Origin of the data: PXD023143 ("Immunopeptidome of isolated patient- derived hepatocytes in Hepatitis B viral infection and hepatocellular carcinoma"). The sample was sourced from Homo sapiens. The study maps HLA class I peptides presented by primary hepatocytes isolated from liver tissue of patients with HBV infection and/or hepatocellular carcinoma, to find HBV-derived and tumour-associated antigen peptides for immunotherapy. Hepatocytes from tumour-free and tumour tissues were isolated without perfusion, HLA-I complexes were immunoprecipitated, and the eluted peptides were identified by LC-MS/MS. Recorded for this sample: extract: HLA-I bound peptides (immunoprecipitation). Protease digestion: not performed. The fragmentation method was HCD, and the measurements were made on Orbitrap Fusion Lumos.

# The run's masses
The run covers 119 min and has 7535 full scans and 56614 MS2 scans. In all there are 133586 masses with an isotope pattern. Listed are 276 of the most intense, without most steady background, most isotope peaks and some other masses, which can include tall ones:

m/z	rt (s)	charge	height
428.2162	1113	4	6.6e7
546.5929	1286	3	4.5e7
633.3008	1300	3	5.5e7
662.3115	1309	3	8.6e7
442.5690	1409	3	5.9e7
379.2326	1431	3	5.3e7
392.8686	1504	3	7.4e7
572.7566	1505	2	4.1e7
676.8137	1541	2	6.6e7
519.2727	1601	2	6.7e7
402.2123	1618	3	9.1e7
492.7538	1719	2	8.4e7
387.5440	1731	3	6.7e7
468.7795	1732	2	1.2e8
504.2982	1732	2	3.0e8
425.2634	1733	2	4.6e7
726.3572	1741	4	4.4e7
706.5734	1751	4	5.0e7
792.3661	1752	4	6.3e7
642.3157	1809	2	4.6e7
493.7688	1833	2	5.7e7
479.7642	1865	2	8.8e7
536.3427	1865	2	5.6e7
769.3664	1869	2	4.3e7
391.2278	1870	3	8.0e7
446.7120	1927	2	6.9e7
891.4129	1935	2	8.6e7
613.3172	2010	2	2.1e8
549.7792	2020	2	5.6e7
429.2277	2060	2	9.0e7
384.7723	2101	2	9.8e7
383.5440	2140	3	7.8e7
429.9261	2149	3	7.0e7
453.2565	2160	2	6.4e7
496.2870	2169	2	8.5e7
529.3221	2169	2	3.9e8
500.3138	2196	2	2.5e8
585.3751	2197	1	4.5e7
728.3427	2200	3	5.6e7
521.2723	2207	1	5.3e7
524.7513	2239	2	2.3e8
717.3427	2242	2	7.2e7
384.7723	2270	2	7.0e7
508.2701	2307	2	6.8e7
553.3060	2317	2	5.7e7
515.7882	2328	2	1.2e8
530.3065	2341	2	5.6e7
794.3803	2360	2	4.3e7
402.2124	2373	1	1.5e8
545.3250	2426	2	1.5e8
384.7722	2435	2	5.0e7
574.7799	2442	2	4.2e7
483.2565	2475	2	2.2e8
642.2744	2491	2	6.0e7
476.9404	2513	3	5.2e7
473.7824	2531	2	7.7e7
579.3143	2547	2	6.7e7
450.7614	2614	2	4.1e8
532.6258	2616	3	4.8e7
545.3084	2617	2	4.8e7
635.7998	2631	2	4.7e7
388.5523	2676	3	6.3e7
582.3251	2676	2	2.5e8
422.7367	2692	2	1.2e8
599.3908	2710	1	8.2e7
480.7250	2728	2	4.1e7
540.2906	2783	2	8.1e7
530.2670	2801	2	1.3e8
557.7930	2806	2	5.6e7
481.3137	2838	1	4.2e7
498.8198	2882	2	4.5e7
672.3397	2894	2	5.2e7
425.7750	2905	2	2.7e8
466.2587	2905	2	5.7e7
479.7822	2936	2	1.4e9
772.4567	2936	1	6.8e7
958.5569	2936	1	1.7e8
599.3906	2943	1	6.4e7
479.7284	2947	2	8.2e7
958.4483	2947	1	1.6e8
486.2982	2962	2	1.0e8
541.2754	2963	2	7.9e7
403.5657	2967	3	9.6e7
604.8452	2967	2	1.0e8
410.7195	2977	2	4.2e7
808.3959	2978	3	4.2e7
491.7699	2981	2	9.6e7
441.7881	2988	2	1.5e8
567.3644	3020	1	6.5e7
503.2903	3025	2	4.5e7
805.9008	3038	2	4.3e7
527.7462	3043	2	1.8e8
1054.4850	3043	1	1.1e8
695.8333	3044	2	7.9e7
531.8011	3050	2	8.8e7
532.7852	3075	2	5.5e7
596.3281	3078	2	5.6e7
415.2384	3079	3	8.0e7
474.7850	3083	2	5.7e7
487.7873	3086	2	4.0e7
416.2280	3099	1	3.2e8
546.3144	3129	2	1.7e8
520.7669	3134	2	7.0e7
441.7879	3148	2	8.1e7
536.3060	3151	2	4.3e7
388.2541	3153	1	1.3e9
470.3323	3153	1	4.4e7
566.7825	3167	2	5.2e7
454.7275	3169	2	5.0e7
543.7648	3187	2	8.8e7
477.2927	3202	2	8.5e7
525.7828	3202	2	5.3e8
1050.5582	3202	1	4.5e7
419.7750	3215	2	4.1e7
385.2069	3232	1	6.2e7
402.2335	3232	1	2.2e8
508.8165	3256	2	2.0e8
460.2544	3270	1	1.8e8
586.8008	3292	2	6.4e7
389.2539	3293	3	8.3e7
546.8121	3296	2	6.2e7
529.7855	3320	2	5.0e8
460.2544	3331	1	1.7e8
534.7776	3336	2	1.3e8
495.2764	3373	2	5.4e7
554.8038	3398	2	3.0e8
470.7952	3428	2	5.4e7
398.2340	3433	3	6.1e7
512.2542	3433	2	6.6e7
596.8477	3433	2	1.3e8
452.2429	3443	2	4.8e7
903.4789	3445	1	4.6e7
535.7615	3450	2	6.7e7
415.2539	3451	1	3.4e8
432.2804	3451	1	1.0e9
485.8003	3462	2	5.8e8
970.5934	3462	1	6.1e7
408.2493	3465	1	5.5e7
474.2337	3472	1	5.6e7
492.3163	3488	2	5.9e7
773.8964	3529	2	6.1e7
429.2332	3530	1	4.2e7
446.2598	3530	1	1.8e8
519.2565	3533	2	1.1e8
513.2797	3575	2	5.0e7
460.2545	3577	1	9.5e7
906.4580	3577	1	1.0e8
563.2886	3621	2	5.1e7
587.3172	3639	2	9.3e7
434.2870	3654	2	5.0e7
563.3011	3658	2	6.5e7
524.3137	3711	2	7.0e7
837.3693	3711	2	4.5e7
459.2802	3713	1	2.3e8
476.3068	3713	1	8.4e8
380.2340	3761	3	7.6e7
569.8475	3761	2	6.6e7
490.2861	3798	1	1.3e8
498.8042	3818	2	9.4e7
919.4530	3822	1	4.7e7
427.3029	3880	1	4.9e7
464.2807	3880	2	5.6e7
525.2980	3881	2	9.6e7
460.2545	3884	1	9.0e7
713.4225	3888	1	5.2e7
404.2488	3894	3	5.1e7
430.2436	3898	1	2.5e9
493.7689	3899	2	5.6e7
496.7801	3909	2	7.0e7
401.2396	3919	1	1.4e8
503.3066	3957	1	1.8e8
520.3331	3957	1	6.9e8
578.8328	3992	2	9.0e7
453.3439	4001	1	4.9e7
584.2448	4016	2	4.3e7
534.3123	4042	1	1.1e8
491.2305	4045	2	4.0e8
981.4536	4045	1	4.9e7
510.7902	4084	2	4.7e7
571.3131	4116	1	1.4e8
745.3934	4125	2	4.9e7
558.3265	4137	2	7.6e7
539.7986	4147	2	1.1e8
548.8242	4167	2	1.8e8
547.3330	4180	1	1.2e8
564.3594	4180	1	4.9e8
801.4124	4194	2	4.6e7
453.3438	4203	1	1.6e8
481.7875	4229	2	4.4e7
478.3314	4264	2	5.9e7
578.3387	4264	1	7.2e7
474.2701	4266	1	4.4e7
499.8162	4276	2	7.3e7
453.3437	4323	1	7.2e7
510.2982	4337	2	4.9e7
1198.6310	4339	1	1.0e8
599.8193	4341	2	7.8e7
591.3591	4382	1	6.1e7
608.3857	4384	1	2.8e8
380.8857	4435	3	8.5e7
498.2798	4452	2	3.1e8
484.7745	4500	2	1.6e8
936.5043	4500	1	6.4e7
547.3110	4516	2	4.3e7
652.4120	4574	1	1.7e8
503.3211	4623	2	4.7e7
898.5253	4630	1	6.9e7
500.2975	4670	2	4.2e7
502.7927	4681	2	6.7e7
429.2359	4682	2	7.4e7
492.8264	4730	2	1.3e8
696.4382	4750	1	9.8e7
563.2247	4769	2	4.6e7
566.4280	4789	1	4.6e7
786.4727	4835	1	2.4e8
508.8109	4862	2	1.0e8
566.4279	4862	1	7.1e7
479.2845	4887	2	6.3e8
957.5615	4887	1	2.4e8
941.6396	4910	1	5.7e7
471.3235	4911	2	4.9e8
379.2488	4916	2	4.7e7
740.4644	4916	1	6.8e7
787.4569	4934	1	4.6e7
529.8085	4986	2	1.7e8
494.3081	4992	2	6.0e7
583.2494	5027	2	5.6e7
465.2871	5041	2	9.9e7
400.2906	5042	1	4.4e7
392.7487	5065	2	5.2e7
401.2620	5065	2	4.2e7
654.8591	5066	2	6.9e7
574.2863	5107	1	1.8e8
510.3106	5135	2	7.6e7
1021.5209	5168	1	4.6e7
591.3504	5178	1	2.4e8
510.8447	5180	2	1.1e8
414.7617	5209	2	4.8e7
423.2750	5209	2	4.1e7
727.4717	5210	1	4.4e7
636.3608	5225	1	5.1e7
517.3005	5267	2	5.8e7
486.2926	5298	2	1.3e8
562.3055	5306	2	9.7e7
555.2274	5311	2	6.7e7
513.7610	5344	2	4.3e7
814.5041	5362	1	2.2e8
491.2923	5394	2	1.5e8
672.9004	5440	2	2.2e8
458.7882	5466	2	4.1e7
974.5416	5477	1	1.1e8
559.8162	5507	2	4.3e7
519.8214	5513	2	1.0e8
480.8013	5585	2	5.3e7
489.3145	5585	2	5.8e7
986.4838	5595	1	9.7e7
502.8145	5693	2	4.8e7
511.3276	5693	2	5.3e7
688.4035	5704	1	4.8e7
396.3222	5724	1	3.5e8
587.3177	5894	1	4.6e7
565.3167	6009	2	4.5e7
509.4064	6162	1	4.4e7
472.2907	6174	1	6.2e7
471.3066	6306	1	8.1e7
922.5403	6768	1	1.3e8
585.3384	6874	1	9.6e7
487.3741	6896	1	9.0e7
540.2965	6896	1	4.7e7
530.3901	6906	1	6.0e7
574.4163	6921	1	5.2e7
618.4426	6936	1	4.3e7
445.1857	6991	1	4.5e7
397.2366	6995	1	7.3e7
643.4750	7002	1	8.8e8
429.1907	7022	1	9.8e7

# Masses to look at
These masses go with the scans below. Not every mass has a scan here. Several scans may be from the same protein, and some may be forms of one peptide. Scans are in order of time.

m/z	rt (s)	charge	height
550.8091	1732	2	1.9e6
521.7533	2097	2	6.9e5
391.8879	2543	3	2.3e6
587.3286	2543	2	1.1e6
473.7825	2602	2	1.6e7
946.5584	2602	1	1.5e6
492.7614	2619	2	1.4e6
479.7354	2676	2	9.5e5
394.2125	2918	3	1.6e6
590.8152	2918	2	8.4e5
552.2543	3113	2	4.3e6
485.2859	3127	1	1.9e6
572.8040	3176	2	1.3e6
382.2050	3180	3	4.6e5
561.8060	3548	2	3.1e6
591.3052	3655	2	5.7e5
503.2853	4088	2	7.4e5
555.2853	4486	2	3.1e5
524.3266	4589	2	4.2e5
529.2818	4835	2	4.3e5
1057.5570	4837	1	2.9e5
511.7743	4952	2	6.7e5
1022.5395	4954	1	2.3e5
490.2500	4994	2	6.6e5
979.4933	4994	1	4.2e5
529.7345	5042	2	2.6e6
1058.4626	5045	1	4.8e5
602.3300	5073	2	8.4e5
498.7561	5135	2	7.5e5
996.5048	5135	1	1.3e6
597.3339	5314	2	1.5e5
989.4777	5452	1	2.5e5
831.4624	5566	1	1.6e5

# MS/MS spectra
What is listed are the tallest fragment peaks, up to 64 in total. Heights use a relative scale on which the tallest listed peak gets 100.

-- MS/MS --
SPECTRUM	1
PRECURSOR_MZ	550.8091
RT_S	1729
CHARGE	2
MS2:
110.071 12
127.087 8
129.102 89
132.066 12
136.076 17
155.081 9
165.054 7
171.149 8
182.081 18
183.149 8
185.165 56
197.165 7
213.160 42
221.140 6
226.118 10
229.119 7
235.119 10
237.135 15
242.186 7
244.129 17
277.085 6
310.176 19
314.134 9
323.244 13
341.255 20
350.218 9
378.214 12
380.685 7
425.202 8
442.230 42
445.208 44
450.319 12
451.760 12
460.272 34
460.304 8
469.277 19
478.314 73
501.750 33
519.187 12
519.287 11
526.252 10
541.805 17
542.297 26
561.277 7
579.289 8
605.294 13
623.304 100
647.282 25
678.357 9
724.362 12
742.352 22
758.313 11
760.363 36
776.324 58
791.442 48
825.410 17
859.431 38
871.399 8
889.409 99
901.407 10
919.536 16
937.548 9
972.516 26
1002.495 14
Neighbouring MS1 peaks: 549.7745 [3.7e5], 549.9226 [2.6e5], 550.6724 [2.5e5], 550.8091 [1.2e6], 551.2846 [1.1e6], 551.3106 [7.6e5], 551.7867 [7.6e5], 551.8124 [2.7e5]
Best candidate: KLVHPTDKY
Posterior probability: 0.99
Source protein: Cytoplasmic FMR1-interacting protein 1 (CYFIP1, Q7L576)
Fragment annotation:
m/z 110.071: imm(H)
m/z 136.076: imm(Y)
m/z 182.081: y1
m/z 235.119: int(HP)
m/z 237.135: int(VH)
m/z 242.186: b2
m/z 244.129: int(DK)
m/z 310.176: y2
m/z 314.134: int(PTD)
m/z 323.244: b3-H2O
m/z 341.255: b3
m/z 350.218: int(LVH)
m/z 380.685: y6 2+
m/z 425.202: y3
m/z 442.230: int(PTDK)
m/z 450.319: a4
m/z 451.760: b8-NH3 2+
m/z 460.272: b8 2+
m/z 460.304: b4-H2O
m/z 478.314: b4
m/z 526.252: y4
m/z 541.805: precursor-H2O 2+
m/z 542.297: precursor-NH3 2+
m/z 605.294: y5-H2O
m/z 623.304: y5
m/z 742.352: y6-H2O
m/z 760.363: y6
m/z 791.442: b7
m/z 859.431: y7
m/z 919.536: b8
m/z 972.516: y8
Probably co-isolated: VLIEKSHEM[Oxidation] [z=2] - b2 213.160, y4 519.187, y5 647.282, y6 776.324, y7 889.409, y8 1002.495

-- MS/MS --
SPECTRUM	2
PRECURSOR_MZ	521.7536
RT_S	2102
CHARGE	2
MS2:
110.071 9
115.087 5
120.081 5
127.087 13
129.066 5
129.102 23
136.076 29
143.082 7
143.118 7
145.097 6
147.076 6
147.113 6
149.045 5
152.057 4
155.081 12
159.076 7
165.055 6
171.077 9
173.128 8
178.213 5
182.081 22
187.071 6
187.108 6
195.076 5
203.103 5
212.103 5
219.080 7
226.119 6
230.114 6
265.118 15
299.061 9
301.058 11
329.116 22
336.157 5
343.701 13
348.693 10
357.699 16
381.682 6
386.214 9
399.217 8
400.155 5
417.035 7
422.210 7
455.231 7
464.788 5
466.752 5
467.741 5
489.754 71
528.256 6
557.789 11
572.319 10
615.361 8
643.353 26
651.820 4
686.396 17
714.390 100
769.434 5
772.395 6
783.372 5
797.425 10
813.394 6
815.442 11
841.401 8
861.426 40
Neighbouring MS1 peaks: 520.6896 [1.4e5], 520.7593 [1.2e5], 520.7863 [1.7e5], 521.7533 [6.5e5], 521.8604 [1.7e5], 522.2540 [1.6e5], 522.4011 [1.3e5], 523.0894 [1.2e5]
Best candidate: TQRVSAAM[Oxidation]Y
Posterior probability: 0.99
Source protein: Cytoplasmic FMR1-interacting protein 1 (CYFIP1, Q7L576)
Fragment annotation:
m/z 115.087: int(AA-CO)
m/z 136.076: imm(Y)
m/z 143.082: int(AA)
m/z 159.076: int(SA)
m/z 182.081: y1
m/z 187.108: int(VS)
m/z 212.103: b2-H2O
m/z 219.080: int(AM[Oxidation])
m/z 230.114: b2
m/z 265.118: y2-CH4SO
m/z 329.116: y2
m/z 336.157: y3-CH4SO
m/z 348.693: b7-H2O 2+
m/z 357.699: b7 2+
m/z 386.214: b3
m/z 400.155: y3
m/z 422.210: b8-H2O 2+
m/z 489.754: precursor-CH4SO 2+
m/z 572.319: b5
m/z 615.361: a6
m/z 643.353: b6
m/z 686.396: a7
m/z 714.390: b7
m/z 797.425: b8-CH4SO
m/z 813.394: y7
m/z 861.426: b8

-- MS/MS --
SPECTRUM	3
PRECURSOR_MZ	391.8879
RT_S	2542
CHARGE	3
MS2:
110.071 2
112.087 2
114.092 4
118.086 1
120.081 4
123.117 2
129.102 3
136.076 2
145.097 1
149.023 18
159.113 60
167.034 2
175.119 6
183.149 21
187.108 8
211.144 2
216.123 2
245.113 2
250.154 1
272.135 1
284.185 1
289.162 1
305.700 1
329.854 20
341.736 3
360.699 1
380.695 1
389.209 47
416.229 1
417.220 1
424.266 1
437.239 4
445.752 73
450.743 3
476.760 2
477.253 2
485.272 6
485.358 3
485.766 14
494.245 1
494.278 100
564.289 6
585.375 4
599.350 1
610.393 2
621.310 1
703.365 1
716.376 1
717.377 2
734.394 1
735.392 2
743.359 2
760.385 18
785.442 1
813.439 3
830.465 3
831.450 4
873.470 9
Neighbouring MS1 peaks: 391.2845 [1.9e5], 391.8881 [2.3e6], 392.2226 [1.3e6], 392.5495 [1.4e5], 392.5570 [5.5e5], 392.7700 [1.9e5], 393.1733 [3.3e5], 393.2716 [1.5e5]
Best candidate: SVPIGRFQNR
Posterior probability: 0.99
Source protein: Junctional adhesion molecule-like (JAML, Q86YT9)
Fragment annotation:
m/z 112.087: imm(R-NH3)
m/z 120.081: imm(F)
m/z 159.113: a2
m/z 175.119: y1
m/z 183.149: int(PI-CO)
m/z 187.108: b2
m/z 211.144: int(PI)
m/z 272.135: y2-NH3
m/z 289.162: y2
m/z 329.854: y8 3+
m/z 360.699: y5 2+
m/z 380.695: y6-NH3 2+
m/z 389.209: y6 2+
m/z 417.220: y3
m/z 424.266: int(PIGR)
m/z 437.239: y7-NH3 2+
m/z 445.752: y7 2+
m/z 485.766: y8-NH3 2+
m/z 494.278: y8 2+
m/z 564.289: y4
m/z 703.365: y5-NH3
m/z 760.385: y6-NH3
m/z 873.470: y7-NH3

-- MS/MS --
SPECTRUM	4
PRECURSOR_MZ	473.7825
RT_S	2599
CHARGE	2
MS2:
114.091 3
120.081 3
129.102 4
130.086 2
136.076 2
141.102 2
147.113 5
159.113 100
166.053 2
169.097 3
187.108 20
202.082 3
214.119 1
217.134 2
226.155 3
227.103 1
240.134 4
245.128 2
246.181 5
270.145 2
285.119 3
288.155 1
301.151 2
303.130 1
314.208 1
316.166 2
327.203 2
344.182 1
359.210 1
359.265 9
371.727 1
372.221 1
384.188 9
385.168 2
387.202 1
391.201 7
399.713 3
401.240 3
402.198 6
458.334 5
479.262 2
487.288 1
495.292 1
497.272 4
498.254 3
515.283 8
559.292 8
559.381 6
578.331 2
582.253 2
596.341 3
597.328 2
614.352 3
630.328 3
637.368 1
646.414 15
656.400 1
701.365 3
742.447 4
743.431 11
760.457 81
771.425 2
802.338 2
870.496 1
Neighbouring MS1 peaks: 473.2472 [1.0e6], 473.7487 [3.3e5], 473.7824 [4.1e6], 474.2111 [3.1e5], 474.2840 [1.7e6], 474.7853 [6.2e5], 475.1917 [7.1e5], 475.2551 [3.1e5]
Best candidate: SVNSTVLVK
Posterior probability: 0.99
Source protein: Junctional adhesion molecule-like (JAML, Q86YT9)
Fragment annotation:
m/z 129.102: y1-H2O
m/z 130.086: y1-NH3
m/z 147.113: y1
m/z 159.113: a2
m/z 169.097: b2-H2O
m/z 187.108: b2
m/z 202.082: int(NS)
m/z 214.119: int(VN)
m/z 246.181: y2
m/z 270.145: int(STV-H2O)
m/z 285.119: int(NST-H2O)
m/z 288.155: int(STV)
m/z 301.151: b3
m/z 303.130: int(NST)
m/z 314.208: int(TVL)
m/z 359.265: y3
m/z 371.727: y7-H2O 2+
m/z 372.221: y7-NH3 2+
m/z 401.240: int(STVL)
m/z 402.198: int(VNST)
m/z 458.334: y4
m/z 559.381: y5
m/z 646.414: y6
m/z 742.447: y7-H2O
m/z 743.431: y7-NH3
m/z 760.457: y7

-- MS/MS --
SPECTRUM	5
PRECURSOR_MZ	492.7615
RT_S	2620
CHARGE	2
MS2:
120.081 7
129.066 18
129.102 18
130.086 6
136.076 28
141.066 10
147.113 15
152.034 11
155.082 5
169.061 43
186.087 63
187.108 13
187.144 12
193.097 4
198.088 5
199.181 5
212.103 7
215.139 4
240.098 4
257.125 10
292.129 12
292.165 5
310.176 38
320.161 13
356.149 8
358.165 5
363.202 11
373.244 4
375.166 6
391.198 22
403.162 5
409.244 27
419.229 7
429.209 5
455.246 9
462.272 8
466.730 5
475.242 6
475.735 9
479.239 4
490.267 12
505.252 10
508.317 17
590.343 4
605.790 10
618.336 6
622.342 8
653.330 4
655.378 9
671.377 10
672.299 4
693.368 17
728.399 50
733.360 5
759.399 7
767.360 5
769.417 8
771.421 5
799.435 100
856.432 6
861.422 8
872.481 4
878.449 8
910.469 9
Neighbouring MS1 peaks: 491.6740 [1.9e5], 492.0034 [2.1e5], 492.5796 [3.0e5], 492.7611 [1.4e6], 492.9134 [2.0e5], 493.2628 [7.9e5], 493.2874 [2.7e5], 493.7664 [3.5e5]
Best candidate: GQAGYVVYK
Posterior probability: 0.99
Source protein: Hydroxyproline dehydrogenase (PRODH2, Q9UF12)
Fragment annotation:
m/z 129.066: int(AG)
m/z 129.102: y1-H2O
m/z 130.086: y1-NH3
m/z 136.076: imm(Y)
m/z 147.113: y1
m/z 169.061: b2-NH3
m/z 186.087: b2
m/z 240.098: b3-NH3
m/z 257.125: b3
m/z 292.129: int(AGY)
m/z 292.165: y2-H2O
m/z 310.176: y2
m/z 320.161: int(GYV)
m/z 391.198: int(AGYV)
m/z 409.244: y3
m/z 419.229: int(GYVV)
m/z 508.317: y4
m/z 671.377: y5
m/z 728.399: y6
m/z 799.435: y7
m/z 910.469: y8-NH3

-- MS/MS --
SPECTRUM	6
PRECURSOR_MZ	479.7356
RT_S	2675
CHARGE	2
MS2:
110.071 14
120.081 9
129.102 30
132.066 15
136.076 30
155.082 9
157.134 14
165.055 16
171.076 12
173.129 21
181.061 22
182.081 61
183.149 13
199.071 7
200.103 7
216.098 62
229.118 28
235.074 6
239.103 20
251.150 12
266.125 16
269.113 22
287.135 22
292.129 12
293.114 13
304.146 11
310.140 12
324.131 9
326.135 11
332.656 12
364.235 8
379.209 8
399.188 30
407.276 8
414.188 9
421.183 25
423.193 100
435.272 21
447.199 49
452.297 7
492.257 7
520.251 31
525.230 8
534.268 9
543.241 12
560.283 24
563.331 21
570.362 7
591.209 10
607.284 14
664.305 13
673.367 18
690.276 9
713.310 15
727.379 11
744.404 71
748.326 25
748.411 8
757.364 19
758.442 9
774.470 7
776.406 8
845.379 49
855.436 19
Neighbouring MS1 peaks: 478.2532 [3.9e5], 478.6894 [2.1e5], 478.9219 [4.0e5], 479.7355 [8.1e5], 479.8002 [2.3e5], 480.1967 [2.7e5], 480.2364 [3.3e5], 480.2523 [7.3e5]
Best candidate: LPADHVSGY
Posterior probability: 0.99
Source protein: E3 ubiquitin-protein ligase HECW2 (HECW2, Q9P2P5)
Fragment annotation:
m/z 110.071: imm(H)
m/z 136.076: imm(Y)
m/z 182.081: y1
m/z 183.149: a2
m/z 239.103: y2
m/z 324.131: int(ADH)
m/z 326.135: y3
m/z 414.188: y8-H2O 2+
m/z 421.183: int(PADH)
m/z 423.193: y8 2+
m/z 520.251: int(PADHV)
m/z 534.268: b5
m/z 607.284: int(PADHVS)
m/z 748.326: y7
m/z 845.379: y8

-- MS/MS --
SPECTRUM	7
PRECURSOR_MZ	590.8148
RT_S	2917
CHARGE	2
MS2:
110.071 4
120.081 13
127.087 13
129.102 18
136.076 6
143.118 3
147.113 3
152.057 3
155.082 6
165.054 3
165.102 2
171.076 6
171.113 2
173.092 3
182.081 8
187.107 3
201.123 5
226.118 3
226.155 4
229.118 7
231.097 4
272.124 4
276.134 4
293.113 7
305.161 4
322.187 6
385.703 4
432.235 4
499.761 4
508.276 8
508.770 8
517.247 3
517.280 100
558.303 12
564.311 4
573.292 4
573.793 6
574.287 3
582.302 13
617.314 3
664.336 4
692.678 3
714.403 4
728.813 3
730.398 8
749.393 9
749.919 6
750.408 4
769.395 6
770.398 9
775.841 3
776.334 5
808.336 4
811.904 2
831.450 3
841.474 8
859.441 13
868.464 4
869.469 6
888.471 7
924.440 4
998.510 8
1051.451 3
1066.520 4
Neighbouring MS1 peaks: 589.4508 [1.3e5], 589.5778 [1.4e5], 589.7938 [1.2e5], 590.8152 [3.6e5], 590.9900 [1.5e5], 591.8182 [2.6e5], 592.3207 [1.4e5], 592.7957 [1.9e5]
Best candidate: FQRNAIERF
Posterior probability: 0.99
Source protein: Cytoplasmic FMR1-interacting protein 1 (CYFIP1, Q7L576)
Fragment annotation:
m/z 120.081: imm(F)
m/z 276.134: b2
m/z 305.161: y2-NH3
m/z 322.187: y2
m/z 432.235: b3
m/z 499.761: b8-NH3 2+
m/z 508.276: b8 2+
m/z 508.770: y8-NH3 2+
m/z 517.280: y8 2+
m/z 564.311: y4
m/z 582.302: precursor-NH3 2+
m/z 617.314: b5
m/z 730.398: b6
m/z 749.393: y6
m/z 831.450: a7
m/z 859.441: b7
m/z 888.471: y7-NH3
m/z 998.510: b8-NH3

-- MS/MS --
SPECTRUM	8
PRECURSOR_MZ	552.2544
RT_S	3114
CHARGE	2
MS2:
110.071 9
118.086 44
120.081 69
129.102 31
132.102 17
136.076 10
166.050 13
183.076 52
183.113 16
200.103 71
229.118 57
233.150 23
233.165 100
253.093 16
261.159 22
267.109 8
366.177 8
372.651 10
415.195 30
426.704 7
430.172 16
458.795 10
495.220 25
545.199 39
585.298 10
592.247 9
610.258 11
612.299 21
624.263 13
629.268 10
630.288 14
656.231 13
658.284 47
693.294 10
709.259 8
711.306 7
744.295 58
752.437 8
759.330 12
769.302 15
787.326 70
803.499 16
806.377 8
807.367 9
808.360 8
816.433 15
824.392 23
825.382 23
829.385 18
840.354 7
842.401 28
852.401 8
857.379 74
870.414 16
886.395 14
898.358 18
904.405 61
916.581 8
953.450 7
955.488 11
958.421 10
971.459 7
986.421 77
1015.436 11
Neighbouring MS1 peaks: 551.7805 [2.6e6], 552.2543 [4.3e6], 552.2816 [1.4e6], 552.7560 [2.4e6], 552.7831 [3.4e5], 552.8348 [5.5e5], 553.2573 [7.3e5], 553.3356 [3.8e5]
Best candidate: AQYEHDLEV
Posterior probability: 0.99
Source protein: GTP-binding nuclear protein Ran (RAN, P62826)
Fragment annotation:
m/z 110.071: imm(H)
m/z 118.086: y1
m/z 136.076: imm(Y)
m/z 183.076: b2-NH3
m/z 200.103: b2
m/z 229.118: y2-H2O
m/z 366.177: int(HDL)
m/z 372.651: b6 2+
m/z 430.172: int(YEH)
m/z 495.220: int(EHDL)
m/z 545.199: int(YEHD)
m/z 612.299: y5
m/z 629.268: b5
m/z 744.295: b6
m/z 829.385: a7
m/z 840.354: b7-NH3
m/z 857.379: b7
m/z 886.395: y7-H2O
m/z 904.405: y7
m/z 958.421: a8
m/z 986.421: b8
m/z 1015.436: y8-NH3
Probably co-isolated: FLQEHNTTL [z=2] - y1 132.102, y2 233.150, b2 261.159, y5 585.298, y7 842.401, b7 870.414, y8 955.488, b8 971.459

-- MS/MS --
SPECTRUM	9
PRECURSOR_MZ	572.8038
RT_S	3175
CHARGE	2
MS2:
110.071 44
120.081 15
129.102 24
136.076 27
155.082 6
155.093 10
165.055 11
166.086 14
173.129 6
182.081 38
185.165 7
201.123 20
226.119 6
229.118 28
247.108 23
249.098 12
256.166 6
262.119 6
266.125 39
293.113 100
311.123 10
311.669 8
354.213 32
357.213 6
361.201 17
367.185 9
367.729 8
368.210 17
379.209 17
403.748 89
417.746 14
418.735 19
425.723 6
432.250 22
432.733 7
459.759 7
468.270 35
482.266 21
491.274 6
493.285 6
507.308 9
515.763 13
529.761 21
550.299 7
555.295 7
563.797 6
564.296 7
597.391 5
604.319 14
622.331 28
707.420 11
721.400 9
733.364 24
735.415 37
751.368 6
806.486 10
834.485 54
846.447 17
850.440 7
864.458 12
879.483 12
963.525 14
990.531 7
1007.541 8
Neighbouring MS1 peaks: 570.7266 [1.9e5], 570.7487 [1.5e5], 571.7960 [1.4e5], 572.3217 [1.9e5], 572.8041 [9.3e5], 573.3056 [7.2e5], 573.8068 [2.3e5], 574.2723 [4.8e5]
Best candidate: HQLKDIVEY
Posterior probability: 0.99
Source protein: Cytoplasmic FMR1-interacting protein 1 (CYFIP1, Q7L576)
Fragment annotation:
m/z 110.071: imm(H)
m/z 136.076: imm(Y)
m/z 182.081: y1
m/z 201.123: int(DI-CO)
m/z 229.118: int(DI)
m/z 249.098: b2-NH3
m/z 266.125: b2
m/z 293.113: y2-H2O
m/z 311.123: y2
m/z 311.669: b5 2+
m/z 357.213: int(LKD)
m/z 361.201: b3-H2O
m/z 368.210: b6 2+
m/z 379.209: b3
m/z 417.746: b7 2+
m/z 482.266: b8 2+
m/z 507.308: b4
m/z 563.797: precursor-H2O 2+
m/z 564.296: precursor-H2O 2+ isotope
m/z 604.319: b5-H2O
m/z 622.331: b5
m/z 707.420: a6
m/z 735.415: b6
m/z 806.486: a7
m/z 834.485: b7
m/z 879.483: y7
m/z 963.525: b8
m/z 1007.541: y8

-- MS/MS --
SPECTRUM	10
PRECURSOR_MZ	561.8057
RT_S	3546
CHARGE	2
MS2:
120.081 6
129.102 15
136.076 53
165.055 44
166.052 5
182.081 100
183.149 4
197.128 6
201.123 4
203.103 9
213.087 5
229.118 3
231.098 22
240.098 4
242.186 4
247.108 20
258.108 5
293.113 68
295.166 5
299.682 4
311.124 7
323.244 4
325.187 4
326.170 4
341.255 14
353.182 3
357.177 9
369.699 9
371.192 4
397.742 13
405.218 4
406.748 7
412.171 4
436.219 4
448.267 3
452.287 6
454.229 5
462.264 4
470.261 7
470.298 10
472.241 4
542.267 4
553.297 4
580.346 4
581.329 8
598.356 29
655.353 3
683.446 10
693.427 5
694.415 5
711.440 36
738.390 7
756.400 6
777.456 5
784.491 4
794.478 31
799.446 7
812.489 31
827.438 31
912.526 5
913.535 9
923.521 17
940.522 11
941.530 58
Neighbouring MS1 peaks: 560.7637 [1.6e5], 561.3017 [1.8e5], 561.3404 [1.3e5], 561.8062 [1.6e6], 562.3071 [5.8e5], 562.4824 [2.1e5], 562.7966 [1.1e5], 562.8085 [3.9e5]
Best candidate: KLVEQLTEY
Posterior probability: 0.99
Source protein: Gamma-parvin (PARVG, Q9HBI0)
Fragment annotation:
m/z 136.076: imm(Y)
m/z 182.081: y1
m/z 201.123: int(VE-CO)
m/z 203.103: int(TE-CO)
m/z 213.087: int(TE-H2O)
m/z 229.118: int(VE)
m/z 231.098: int(TE)
m/z 240.098: int(EQ-H2O)
m/z 242.186: b2
m/z 258.108: int(EQ)
m/z 293.113: y2-H2O
m/z 299.682: b5 2+
m/z 311.124: y2
m/z 323.244: b3-H2O
m/z 341.255: b3
m/z 353.182: int(EQL-H2O)
m/z 357.177: int(VEQ)
m/z 371.192: int(EQL)
m/z 397.742: b7-H2O 2+
m/z 406.748: b7 2+
m/z 412.171: y3
m/z 452.287: b4-H2O
m/z 462.264: b8-H2O 2+
m/z 470.261: int(LVEQ)
m/z 470.298: b4
m/z 472.241: int(EQLT)
m/z 553.297: precursor-NH3 2+
m/z 580.346: b5-H2O
m/z 581.329: b5-NH3
m/z 598.356: b5
m/z 683.446: a6
m/z 693.427: b6-H2O
m/z 694.415: b6-NH3
m/z 711.440: b6
m/z 784.491: a7
m/z 794.478: b7-H2O
m/z 812.489: b7
m/z 913.535: a8
m/z 923.521: b8-H2O
m/z 941.530: b8

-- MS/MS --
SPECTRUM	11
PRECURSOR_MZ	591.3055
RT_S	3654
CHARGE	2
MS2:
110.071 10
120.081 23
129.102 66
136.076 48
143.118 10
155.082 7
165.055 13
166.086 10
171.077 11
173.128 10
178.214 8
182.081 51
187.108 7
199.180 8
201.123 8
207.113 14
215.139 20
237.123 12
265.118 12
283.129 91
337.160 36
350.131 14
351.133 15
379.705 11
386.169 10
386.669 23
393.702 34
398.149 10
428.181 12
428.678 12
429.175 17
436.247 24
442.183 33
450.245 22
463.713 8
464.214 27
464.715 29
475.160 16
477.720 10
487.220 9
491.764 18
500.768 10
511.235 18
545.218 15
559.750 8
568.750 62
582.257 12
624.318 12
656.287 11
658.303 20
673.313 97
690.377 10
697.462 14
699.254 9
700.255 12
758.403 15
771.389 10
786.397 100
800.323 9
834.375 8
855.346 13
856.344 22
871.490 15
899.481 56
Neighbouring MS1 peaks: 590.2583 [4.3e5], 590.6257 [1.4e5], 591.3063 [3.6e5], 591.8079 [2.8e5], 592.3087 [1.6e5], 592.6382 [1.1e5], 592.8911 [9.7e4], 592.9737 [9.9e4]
Best candidate: KFMEHIITY
Posterior probability: 0.99
Source protein: Phosphatidate phosphatase LPIN2 (LPIN2, Q92539)
Fragment annotation:
m/z 110.071: imm(H)
m/z 120.081: imm(F)
m/z 136.076: imm(Y)
m/z 182.081: y1
m/z 215.139: int(IT)
m/z 265.118: y2-H2O
m/z 283.129: y2
m/z 337.160: b5 2+
m/z 393.702: b6 2+
m/z 398.149: int(MEH)
m/z 450.245: b7 2+
m/z 491.764: b8-H2O 2+
m/z 500.768: b8 2+
m/z 511.235: int(MEHI)
m/z 545.218: int(FMEH)
m/z 656.287: b5-NH3
m/z 673.313: b5
m/z 758.403: a6
m/z 786.397: b6
m/z 871.490: a7
m/z 899.481: b7

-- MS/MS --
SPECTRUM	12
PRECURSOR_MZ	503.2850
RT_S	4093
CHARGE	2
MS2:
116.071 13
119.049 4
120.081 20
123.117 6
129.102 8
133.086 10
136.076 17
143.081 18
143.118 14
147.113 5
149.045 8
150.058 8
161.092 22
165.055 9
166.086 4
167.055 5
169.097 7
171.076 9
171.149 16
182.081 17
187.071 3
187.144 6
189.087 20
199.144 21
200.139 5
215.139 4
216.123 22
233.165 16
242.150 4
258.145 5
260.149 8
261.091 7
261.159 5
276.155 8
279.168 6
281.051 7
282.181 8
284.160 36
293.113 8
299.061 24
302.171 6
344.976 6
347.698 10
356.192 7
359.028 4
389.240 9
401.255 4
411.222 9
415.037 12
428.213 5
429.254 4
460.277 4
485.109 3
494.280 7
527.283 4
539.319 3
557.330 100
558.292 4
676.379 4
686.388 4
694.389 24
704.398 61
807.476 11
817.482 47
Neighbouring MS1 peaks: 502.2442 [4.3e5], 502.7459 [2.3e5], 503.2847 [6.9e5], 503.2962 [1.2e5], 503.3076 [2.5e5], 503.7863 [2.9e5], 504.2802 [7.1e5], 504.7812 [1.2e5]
Best candidate: STLFPAIEK
Posterior probability: 0.99
Source protein: Midasin (MDN1, Q9NU22)
Fragment annotation:
m/z 120.081: imm(F)
m/z 129.102: y1-H2O
m/z 147.113: y1
m/z 161.092: a2
m/z 169.097: int(PA)
m/z 171.076: b2-H2O
m/z 187.144: int(TL-CO)
m/z 189.087: b2
m/z 215.139: int(TL)
m/z 233.165: int(LF-CO)
m/z 258.145: y2-H2O
m/z 261.159: int(LF)
m/z 276.155: y2
m/z 279.168: y5 2+
m/z 282.181: int(PAI)
m/z 284.160: b3-H2O
m/z 302.171: b3
m/z 389.240: y3
m/z 411.222: int(PAIE)
m/z 460.277: y4
m/z 494.280: precursor-H2O 2+
m/z 539.319: y5-H2O
m/z 557.330: y5
m/z 686.388: y6-H2O
m/z 704.398: y6
m/z 817.482: y7

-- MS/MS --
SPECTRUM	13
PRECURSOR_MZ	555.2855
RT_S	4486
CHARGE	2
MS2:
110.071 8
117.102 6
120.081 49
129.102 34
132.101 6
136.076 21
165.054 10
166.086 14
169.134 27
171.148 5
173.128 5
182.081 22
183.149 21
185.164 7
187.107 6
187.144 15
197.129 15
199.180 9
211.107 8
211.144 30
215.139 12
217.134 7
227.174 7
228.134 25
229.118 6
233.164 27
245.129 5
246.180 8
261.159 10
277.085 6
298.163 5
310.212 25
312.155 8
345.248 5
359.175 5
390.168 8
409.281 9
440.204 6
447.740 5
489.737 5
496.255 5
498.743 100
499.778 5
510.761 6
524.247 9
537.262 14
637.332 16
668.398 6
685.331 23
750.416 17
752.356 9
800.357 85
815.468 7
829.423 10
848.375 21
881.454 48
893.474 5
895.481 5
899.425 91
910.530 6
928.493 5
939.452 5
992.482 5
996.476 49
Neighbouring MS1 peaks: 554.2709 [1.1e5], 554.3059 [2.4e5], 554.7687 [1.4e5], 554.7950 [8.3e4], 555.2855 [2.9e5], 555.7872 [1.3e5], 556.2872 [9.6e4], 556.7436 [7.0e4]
Best candidate: LPVDFERSF
Posterior probability: 0.99
Source protein: Centrosome-associated protein ALMS1 (ALMS1, Q8TCU4)
Fragment annotation:
m/z 120.081: imm(F)
m/z 166.086: y1
m/z 169.134: int(PV-CO)
m/z 183.149: a2
m/z 197.129: int(PV)
m/z 211.144: b2
m/z 310.212: b3
m/z 312.155: int(PVD)
m/z 489.737: y8-H2O 2+
m/z 498.743: y8 2+
m/z 685.331: y5
m/z 800.357: y6
m/z 899.425: y7
m/z 996.476: y8

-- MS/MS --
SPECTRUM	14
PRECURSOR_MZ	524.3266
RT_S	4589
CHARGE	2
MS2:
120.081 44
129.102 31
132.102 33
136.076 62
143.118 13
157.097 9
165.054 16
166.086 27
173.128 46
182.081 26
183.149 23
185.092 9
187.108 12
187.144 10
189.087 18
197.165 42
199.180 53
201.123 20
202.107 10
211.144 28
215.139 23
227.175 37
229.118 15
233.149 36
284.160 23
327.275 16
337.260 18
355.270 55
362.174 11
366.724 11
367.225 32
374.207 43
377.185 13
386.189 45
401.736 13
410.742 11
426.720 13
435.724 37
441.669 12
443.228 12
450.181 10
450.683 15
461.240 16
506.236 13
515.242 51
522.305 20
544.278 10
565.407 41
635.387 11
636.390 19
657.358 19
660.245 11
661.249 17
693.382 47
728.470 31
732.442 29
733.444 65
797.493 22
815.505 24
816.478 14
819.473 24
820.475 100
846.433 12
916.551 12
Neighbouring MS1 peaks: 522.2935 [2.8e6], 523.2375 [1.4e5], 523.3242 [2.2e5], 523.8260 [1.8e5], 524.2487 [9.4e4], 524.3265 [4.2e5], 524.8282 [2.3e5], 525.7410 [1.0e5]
Best candidate: KIIPLYSTL
Posterior probability: 0.99
Source protein: ATP-dependent RNA helicase DHX15 (DHX15, O43143)
Fragment annotation:
m/z 132.102: y1
m/z 136.076: imm(Y)
m/z 215.139: y2-H2O
m/z 233.149: y2
m/z 327.275: a3
m/z 337.260: b3-H2O
m/z 355.270: b3
m/z 374.207: int(PLY)
m/z 461.240: int(PLYS)
m/z 565.407: b5
m/z 693.382: y6
m/z 728.470: b6
m/z 797.493: b7-H2O
m/z 815.505: b7
m/z 916.551: b8

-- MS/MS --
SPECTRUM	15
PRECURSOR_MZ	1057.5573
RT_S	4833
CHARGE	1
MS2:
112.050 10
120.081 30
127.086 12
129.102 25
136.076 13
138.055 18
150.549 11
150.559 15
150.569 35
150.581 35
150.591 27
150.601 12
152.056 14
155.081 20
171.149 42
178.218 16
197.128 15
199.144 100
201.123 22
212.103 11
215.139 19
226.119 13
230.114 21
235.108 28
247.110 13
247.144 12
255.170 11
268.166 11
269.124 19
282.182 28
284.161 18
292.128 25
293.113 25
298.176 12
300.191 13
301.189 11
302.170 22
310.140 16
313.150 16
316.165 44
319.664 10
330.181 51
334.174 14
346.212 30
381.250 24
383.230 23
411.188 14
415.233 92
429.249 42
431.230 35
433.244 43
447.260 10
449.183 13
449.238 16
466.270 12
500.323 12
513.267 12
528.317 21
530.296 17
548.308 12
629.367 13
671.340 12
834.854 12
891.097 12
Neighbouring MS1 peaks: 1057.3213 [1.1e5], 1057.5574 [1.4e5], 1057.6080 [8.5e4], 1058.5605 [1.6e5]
Best candidate: VVFSITTQY
Posterior probability: 0.98
Source protein: Phosphatidate phosphatase LPIN2 (LPIN2, Q92539)
Fragment annotation:
m/z 120.081: imm(F)
m/z 136.076: imm(Y)
m/z 171.149: a2
m/z 199.144: b2
m/z 284.161: int(SIT-H2O)
m/z 292.128: y2-H2O
m/z 302.170: int(SIT)
m/z 310.140: y2
m/z 316.165: int(VFS-H2O)
m/z 334.174: int(VFS)
m/z 346.212: b3
m/z 411.188: y3
m/z 415.233: b4-H2O
m/z 433.244: b4
m/z 447.260: int(VFSI)
m/z 449.238: int(FSIT)
m/z 528.317: b5-H2O
m/z 629.367: b6-H2O

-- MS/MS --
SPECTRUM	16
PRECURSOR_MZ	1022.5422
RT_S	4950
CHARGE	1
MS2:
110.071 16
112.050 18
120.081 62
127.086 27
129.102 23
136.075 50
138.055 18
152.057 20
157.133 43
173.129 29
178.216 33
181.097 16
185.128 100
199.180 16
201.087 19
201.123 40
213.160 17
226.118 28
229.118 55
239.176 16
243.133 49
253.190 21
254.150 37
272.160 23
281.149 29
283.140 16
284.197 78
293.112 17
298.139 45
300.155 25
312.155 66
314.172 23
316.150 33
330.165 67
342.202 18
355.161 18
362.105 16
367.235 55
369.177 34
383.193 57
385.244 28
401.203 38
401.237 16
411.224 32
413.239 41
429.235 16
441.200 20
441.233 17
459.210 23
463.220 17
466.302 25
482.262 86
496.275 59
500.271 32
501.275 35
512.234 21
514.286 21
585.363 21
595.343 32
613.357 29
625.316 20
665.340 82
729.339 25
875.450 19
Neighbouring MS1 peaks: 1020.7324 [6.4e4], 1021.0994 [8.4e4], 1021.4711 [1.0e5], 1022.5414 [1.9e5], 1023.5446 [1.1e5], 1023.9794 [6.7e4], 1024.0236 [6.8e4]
Best candidate: ALVESLEYV
Posterior probability: 0.99
Source protein: Midasin (MDN1, Q9NU22)
Fragment annotation:
m/z 136.075: imm(Y)
m/z 157.133: a2
m/z 185.128: b2
m/z 281.149: y2
m/z 284.197: b3
m/z 298.139: int(VES-H2O)
m/z 312.155: int(ESL-H2O)
m/z 316.150: int(VES)
m/z 330.165: int(ESL)
m/z 342.202: int(LVE)
m/z 385.244: a4
m/z 413.239: b4
m/z 429.235: int(LVES)
m/z 459.210: int(ESLE)
m/z 482.262: b5-H2O
m/z 500.271: b5
m/z 585.363: a6
m/z 595.343: b6-H2O
m/z 613.357: b6

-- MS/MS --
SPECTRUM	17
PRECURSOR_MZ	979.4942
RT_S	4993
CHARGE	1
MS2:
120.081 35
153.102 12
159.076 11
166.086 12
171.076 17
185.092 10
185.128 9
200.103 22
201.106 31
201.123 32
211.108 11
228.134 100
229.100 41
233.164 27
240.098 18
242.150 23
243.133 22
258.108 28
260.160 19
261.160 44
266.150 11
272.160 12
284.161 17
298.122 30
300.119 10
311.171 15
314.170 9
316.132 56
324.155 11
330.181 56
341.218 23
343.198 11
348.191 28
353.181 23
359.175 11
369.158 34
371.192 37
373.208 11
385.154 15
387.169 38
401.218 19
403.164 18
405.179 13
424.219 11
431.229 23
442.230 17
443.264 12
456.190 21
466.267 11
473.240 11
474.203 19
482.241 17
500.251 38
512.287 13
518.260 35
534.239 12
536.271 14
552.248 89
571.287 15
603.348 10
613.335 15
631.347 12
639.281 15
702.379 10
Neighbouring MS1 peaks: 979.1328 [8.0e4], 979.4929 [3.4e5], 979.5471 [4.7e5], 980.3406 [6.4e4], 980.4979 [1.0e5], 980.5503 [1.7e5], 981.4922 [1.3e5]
Best candidate: VQISPMSAF
Posterior probability: 0.99
Source protein: E3 ubiquitin-protein ligase HECW2 (HECW2, Q9P2P5) (or a close relative)
Fragment annotation:
m/z 120.081: imm(F)
m/z 166.086: y1
m/z 228.134: b2
m/z 298.122: int(SPM-H2O)
m/z 316.132: int(SPM)
m/z 324.155: y3
m/z 341.218: b3
m/z 387.169: int(PMSA)
m/z 403.164: int(SPMS)
m/z 534.239: y5-H2O
m/z 552.248: y5
m/z 639.281: y6

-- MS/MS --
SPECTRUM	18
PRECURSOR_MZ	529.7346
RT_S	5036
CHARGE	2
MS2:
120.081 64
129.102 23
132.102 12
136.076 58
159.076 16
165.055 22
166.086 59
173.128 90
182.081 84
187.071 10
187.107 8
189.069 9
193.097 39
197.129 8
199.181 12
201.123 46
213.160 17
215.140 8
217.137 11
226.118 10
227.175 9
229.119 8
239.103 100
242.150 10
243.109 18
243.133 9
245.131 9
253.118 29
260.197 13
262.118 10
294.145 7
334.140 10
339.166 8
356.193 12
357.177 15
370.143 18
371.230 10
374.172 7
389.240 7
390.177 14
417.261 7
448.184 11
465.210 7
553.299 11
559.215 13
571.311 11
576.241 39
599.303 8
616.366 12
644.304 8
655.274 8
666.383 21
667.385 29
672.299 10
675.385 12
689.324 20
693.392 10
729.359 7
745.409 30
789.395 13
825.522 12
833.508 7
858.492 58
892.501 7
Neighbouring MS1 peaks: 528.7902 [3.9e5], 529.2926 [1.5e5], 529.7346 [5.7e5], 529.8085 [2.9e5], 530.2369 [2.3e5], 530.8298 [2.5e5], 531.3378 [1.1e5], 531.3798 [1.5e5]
Best candidate: DAFNQIMGY
Posterior probability: 0.99
Source protein: E3 ubiquitin-protein ligase HECW2 (HECW2, Q9P2P5)
Fragment annotation:
m/z 120.081: imm(F)
m/z 136.076: imm(Y)
m/z 159.076: a2
m/z 182.081: y1
m/z 187.071: b2
m/z 239.103: y2
m/z 334.140: b3
m/z 356.193: int(NQI)
m/z 370.143: y3
m/z 390.177: int(FNQ)
m/z 448.184: b4
m/z 559.215: b5-NH3
m/z 576.241: b5
m/z 672.299: b6-NH3
m/z 689.324: b6

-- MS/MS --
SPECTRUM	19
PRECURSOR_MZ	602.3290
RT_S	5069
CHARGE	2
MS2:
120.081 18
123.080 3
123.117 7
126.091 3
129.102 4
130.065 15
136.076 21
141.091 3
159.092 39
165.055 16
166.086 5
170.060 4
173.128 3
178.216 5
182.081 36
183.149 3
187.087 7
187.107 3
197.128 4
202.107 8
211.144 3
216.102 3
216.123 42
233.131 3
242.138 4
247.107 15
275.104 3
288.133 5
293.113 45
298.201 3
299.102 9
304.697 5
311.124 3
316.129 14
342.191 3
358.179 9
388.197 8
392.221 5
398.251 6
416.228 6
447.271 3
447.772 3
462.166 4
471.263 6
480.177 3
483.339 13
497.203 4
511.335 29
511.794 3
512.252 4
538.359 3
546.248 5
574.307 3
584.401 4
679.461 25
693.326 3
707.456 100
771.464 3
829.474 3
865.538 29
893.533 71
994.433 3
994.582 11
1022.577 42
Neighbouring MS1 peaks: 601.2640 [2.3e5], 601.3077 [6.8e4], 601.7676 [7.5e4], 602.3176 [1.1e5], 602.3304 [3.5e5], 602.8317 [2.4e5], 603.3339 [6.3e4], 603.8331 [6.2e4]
Best candidate: RLQLPVWEY
Posterior probability: 0.99
Source protein: ATP-dependent RNA helicase DHX15 (DHX15, O43143)
Fragment annotation:
m/z 136.076: imm(Y)
m/z 159.092: imm(W)
m/z 182.081: y1
m/z 183.149: int(LP-CO)
m/z 197.128: int(PV)
m/z 211.144: int(LP)
m/z 288.133: int(WE-CO)
m/z 293.113: y2-H2O
m/z 304.697: b5 2+
m/z 311.124: y2
m/z 316.129: int(WE)
m/z 398.251: b3
m/z 447.271: b7 2+
m/z 447.772: b7 2+ isotope
m/z 483.339: a4
m/z 497.203: y3
m/z 511.335: b4
m/z 511.794: b8 2+
m/z 512.252: int(PVWE)
m/z 679.461: a6
m/z 693.326: y5
m/z 707.456: b6
m/z 865.538: a7
m/z 893.533: b7
m/z 994.582: a8
m/z 1022.577: b8

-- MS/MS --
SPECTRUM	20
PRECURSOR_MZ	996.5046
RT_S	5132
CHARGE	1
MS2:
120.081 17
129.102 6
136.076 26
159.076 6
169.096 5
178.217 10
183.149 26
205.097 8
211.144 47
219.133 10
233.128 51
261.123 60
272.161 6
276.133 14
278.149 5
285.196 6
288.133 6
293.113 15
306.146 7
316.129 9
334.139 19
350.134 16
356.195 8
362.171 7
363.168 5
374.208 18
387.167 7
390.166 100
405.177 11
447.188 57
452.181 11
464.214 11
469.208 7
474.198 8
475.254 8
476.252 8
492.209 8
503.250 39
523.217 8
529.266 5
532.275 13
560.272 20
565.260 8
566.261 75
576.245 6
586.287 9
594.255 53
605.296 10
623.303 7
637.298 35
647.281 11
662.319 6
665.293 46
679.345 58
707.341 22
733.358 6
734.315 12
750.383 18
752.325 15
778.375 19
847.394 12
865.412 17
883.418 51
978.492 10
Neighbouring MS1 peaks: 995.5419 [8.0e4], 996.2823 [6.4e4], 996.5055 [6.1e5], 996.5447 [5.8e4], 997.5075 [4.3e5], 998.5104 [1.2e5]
Best candidate: IPYEGFASL
Posterior probability: 0.99
Source protein: E3 ubiquitin-protein ligase HECW2 (HECW2, Q9P2P5)
Fragment annotation:
m/z 120.081: imm(F)
m/z 136.076: imm(Y)
m/z 183.149: a2
m/z 211.144: b2
m/z 219.133: y2
m/z 272.161: y3-H2O
m/z 276.133: int(GFA)
m/z 288.133: int(FAS-H2O)
m/z 306.146: int(FAS)
m/z 316.129: int(EGF-H2O)
m/z 334.139: int(EGF)
m/z 350.134: int(YEG)
m/z 363.168: int(GFAS)
m/z 374.208: b3
m/z 390.166: int(PYE)
m/z 405.177: int(EGFA)
m/z 447.188: int(PYEG)
m/z 475.254: a4
m/z 476.252: y5-H2O
m/z 503.250: b4
m/z 532.275: a5
m/z 560.272: b5
m/z 594.255: int(PYEGF)
m/z 605.296: y6-H2O
m/z 623.303: y6
m/z 665.293: int(PYEGFA)
m/z 679.345: a6
m/z 707.341: b6
m/z 750.383: a7
m/z 778.375: b7
m/z 847.394: b8-H2O
m/z 865.412: b8
m/z 883.418: y8
m/z 978.492: precursor-H2O

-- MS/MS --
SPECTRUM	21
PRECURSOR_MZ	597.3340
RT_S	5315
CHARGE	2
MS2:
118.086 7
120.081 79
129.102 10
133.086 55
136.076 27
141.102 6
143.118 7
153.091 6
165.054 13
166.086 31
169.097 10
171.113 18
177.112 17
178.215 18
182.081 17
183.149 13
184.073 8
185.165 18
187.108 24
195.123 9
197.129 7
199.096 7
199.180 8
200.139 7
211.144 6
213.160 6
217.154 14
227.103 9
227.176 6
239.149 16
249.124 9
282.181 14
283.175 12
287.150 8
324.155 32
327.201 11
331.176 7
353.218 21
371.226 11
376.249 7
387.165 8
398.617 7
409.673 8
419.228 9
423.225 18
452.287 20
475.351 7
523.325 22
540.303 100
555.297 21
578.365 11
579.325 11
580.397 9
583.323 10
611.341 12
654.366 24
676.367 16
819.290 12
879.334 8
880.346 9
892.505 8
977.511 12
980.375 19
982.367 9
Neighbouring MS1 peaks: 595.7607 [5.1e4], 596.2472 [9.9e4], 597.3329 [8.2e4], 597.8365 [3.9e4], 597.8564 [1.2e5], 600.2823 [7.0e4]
Best candidate: VAMPALAPPEVV
Posterior probability: 0.99
Source protein: GTP-binding nuclear protein Ran (RAN, P62826)
Fragment annotation:
m/z 118.086: y1
m/z 143.118: a2
m/z 171.113: b2
m/z 217.154: y2
m/z 282.181: int(PAL)
m/z 324.155: int(PPE)
m/z 353.218: int(PALA)
m/z 423.225: int(PPEV)
m/z 540.303: y5
m/z 583.323: b6
m/z 611.341: y6
m/z 654.366: b7
m/z 892.505: y9
m/z 977.511: b10

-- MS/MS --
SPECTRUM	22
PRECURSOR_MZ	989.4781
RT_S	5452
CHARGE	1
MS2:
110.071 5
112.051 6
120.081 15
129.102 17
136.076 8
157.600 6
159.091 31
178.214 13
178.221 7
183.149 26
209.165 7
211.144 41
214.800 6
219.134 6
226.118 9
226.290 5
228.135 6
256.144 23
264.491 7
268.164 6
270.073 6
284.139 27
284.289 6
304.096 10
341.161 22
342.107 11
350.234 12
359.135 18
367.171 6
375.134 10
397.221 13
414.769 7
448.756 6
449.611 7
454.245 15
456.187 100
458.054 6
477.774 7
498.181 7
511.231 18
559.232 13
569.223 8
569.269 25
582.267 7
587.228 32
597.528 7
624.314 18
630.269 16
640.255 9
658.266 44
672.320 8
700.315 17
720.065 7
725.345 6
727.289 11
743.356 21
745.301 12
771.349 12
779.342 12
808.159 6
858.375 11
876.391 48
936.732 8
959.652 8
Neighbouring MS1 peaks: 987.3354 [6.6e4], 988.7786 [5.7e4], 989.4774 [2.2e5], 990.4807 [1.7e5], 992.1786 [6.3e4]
Best candidate: IPWGDMASL
Posterior probability: 0.99
Source protein: Vacuolar protein sorting-associated protein 29 (VPS29, Q9UBQ0)
Fragment annotation:
m/z 159.091: imm(W)
m/z 183.149: a2
m/z 211.144: b2
m/z 219.134: y2
m/z 304.096: int(GDM)
m/z 341.161: int(PWG)
m/z 359.135: int(WGD)
m/z 375.134: int(GDMA)
m/z 397.221: b3
m/z 454.245: b4
m/z 456.187: int(PWGD)
m/z 569.269: b5
m/z 587.228: int(PWGDM)
m/z 658.266: int(PWGDMA)
m/z 672.320: a6
m/z 700.315: b6
m/z 743.356: a7
m/z 771.349: b7
m/z 779.342: y7
m/z 858.375: b8
m/z 876.391: y8

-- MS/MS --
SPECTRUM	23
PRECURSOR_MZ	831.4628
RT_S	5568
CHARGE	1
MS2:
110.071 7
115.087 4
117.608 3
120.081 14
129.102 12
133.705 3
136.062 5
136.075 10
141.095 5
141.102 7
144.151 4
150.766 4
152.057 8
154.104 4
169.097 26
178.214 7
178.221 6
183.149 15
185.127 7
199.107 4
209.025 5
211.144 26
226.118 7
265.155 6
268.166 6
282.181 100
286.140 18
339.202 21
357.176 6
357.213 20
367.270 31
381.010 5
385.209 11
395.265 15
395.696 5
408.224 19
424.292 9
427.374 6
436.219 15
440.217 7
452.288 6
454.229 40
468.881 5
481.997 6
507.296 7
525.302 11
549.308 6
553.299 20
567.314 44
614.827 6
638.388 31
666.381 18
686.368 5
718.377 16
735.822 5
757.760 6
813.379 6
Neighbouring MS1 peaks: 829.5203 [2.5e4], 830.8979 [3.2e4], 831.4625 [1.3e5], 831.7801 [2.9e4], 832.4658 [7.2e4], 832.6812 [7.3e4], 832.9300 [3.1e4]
Best candidate: LPALGDVF
Posterior probability: 0.99
Source protein: Asparagine--tRNA ligase, cytoplasmic (NARS1, O43776)
Fragment annotation:
m/z 120.081: imm(F)
m/z 183.149: a2
m/z 211.144: b2
m/z 265.155: y2
m/z 282.181: b3
m/z 286.140: int(LGD)
m/z 339.202: int(PALG)
m/z 357.176: int(ALGD)
m/z 367.270: a4
m/z 385.209: int(LGDV)
m/z 395.265: b4
m/z 424.292: a5
m/z 452.288: b5
m/z 454.229: int(PALGD)
m/z 549.308: b6-H2O
m/z 553.299: int(PALGDV)
m/z 567.314: b6
m/z 638.388: a7
m/z 666.381: b7
m/z 718.377: y7

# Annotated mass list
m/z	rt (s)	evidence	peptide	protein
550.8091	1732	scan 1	KLVHPTDKY	CYFIP1
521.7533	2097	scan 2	TQRVSAAM[Oxidation]Y	CYFIP1
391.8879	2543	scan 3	SVPIGRFQNR	JAML
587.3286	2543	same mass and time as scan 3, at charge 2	SVPIGRFQNR	JAML
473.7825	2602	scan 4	SVNSTVLVK	JAML
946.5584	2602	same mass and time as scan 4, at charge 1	SVNSTVLVK	JAML
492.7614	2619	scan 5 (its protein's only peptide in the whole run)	GQAGYVVYK	PRODH2 (rests on one peptide)
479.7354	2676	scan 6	LPADHVSGY	HECW2
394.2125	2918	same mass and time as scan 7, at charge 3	FQRNAIERF	CYFIP1
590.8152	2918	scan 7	FQRNAIERF	CYFIP1
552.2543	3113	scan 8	AQYEHDLEV	RAN
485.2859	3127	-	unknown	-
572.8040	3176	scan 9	HQLKDIVEY	CYFIP1
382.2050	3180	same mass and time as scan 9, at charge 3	HQLKDIVEY	CYFIP1
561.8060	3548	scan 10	KLVEQLTEY	PARVG
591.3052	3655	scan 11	KFMEHIITY	LPIN2
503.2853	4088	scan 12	STLFPAIEK	MDN1
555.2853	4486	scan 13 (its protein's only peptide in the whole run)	LPVDFERSF	ALMS1 (rests on one peptide)
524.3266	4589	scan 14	KIIPLYSTL	DHX15
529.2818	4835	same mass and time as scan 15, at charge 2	VVFSITTQY	LPIN2
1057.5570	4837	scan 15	VVFSITTQY	LPIN2
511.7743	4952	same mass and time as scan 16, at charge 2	ALVESLEYV	MDN1
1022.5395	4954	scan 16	ALVESLEYV	MDN1
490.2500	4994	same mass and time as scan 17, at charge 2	VQISPMSAF	HECW2 (or a close relative)
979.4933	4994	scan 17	VQISPMSAF	HECW2 (or a close relative)
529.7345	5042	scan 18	DAFNQIMGY	HECW2
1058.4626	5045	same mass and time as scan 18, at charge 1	DAFNQIMGY	HECW2
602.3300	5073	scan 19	RLQLPVWEY	DHX15
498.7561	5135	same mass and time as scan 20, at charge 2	IPYEGFASL	HECW2
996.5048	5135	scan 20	IPYEGFASL	HECW2
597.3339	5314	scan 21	VAMPALAPPEVV	RAN
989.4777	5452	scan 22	IPWGDMASL	VPS29
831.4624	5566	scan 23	LPALGDVF	NARS1

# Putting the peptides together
- Scans 1, 2, 7 and 9: 4 peptides of Cytoplasmic FMR1-interacting protein 1 (CYFIP1, Q7L576). These scans cover residues 128-136, 415-423, 769-777 and 978-986 of its 1253 residues.
- Scans 3 and 4: 2 peptides of Junctional adhesion molecule-like (JAML, Q86YT9). These scans cover residues 78-87 and 305-313 of its 394 residues.
- Scans 6, 17, 18 and 20: 4 peptides of E3 ubiquitin-protein ligase HECW2 (HECW2, Q9P2P5). These scans cover residues 307-315, 1228-1236, 1291-1299 and 1506-1514 of its 1572 residues. 1 of the peptides could also come from a close relative.
- Scans 8 and 21: 2 peptides of GTP-binding nuclear protein Ran (RAN, P62826). These scans cover residues 177-188 and 195-203 of its 216 residues.
- Scans 11 and 15: 2 peptides of Phosphatidate phosphatase LPIN2 (LPIN2, Q92539). These scans cover residues 487-495 and 658-666 of its 896 residues.
- Scans 12 and 16: 2 peptides of Midasin (MDN1, Q9NU22). These scans cover residues 1906-1914 and 4458-4466 of its 5596 residues.
- Scans 14 and 19: 2 peptides of ATP-dependent RNA helicase DHX15 (DHX15, O43143). These scans cover residues 134-142 and 384-392 of its 795 residues.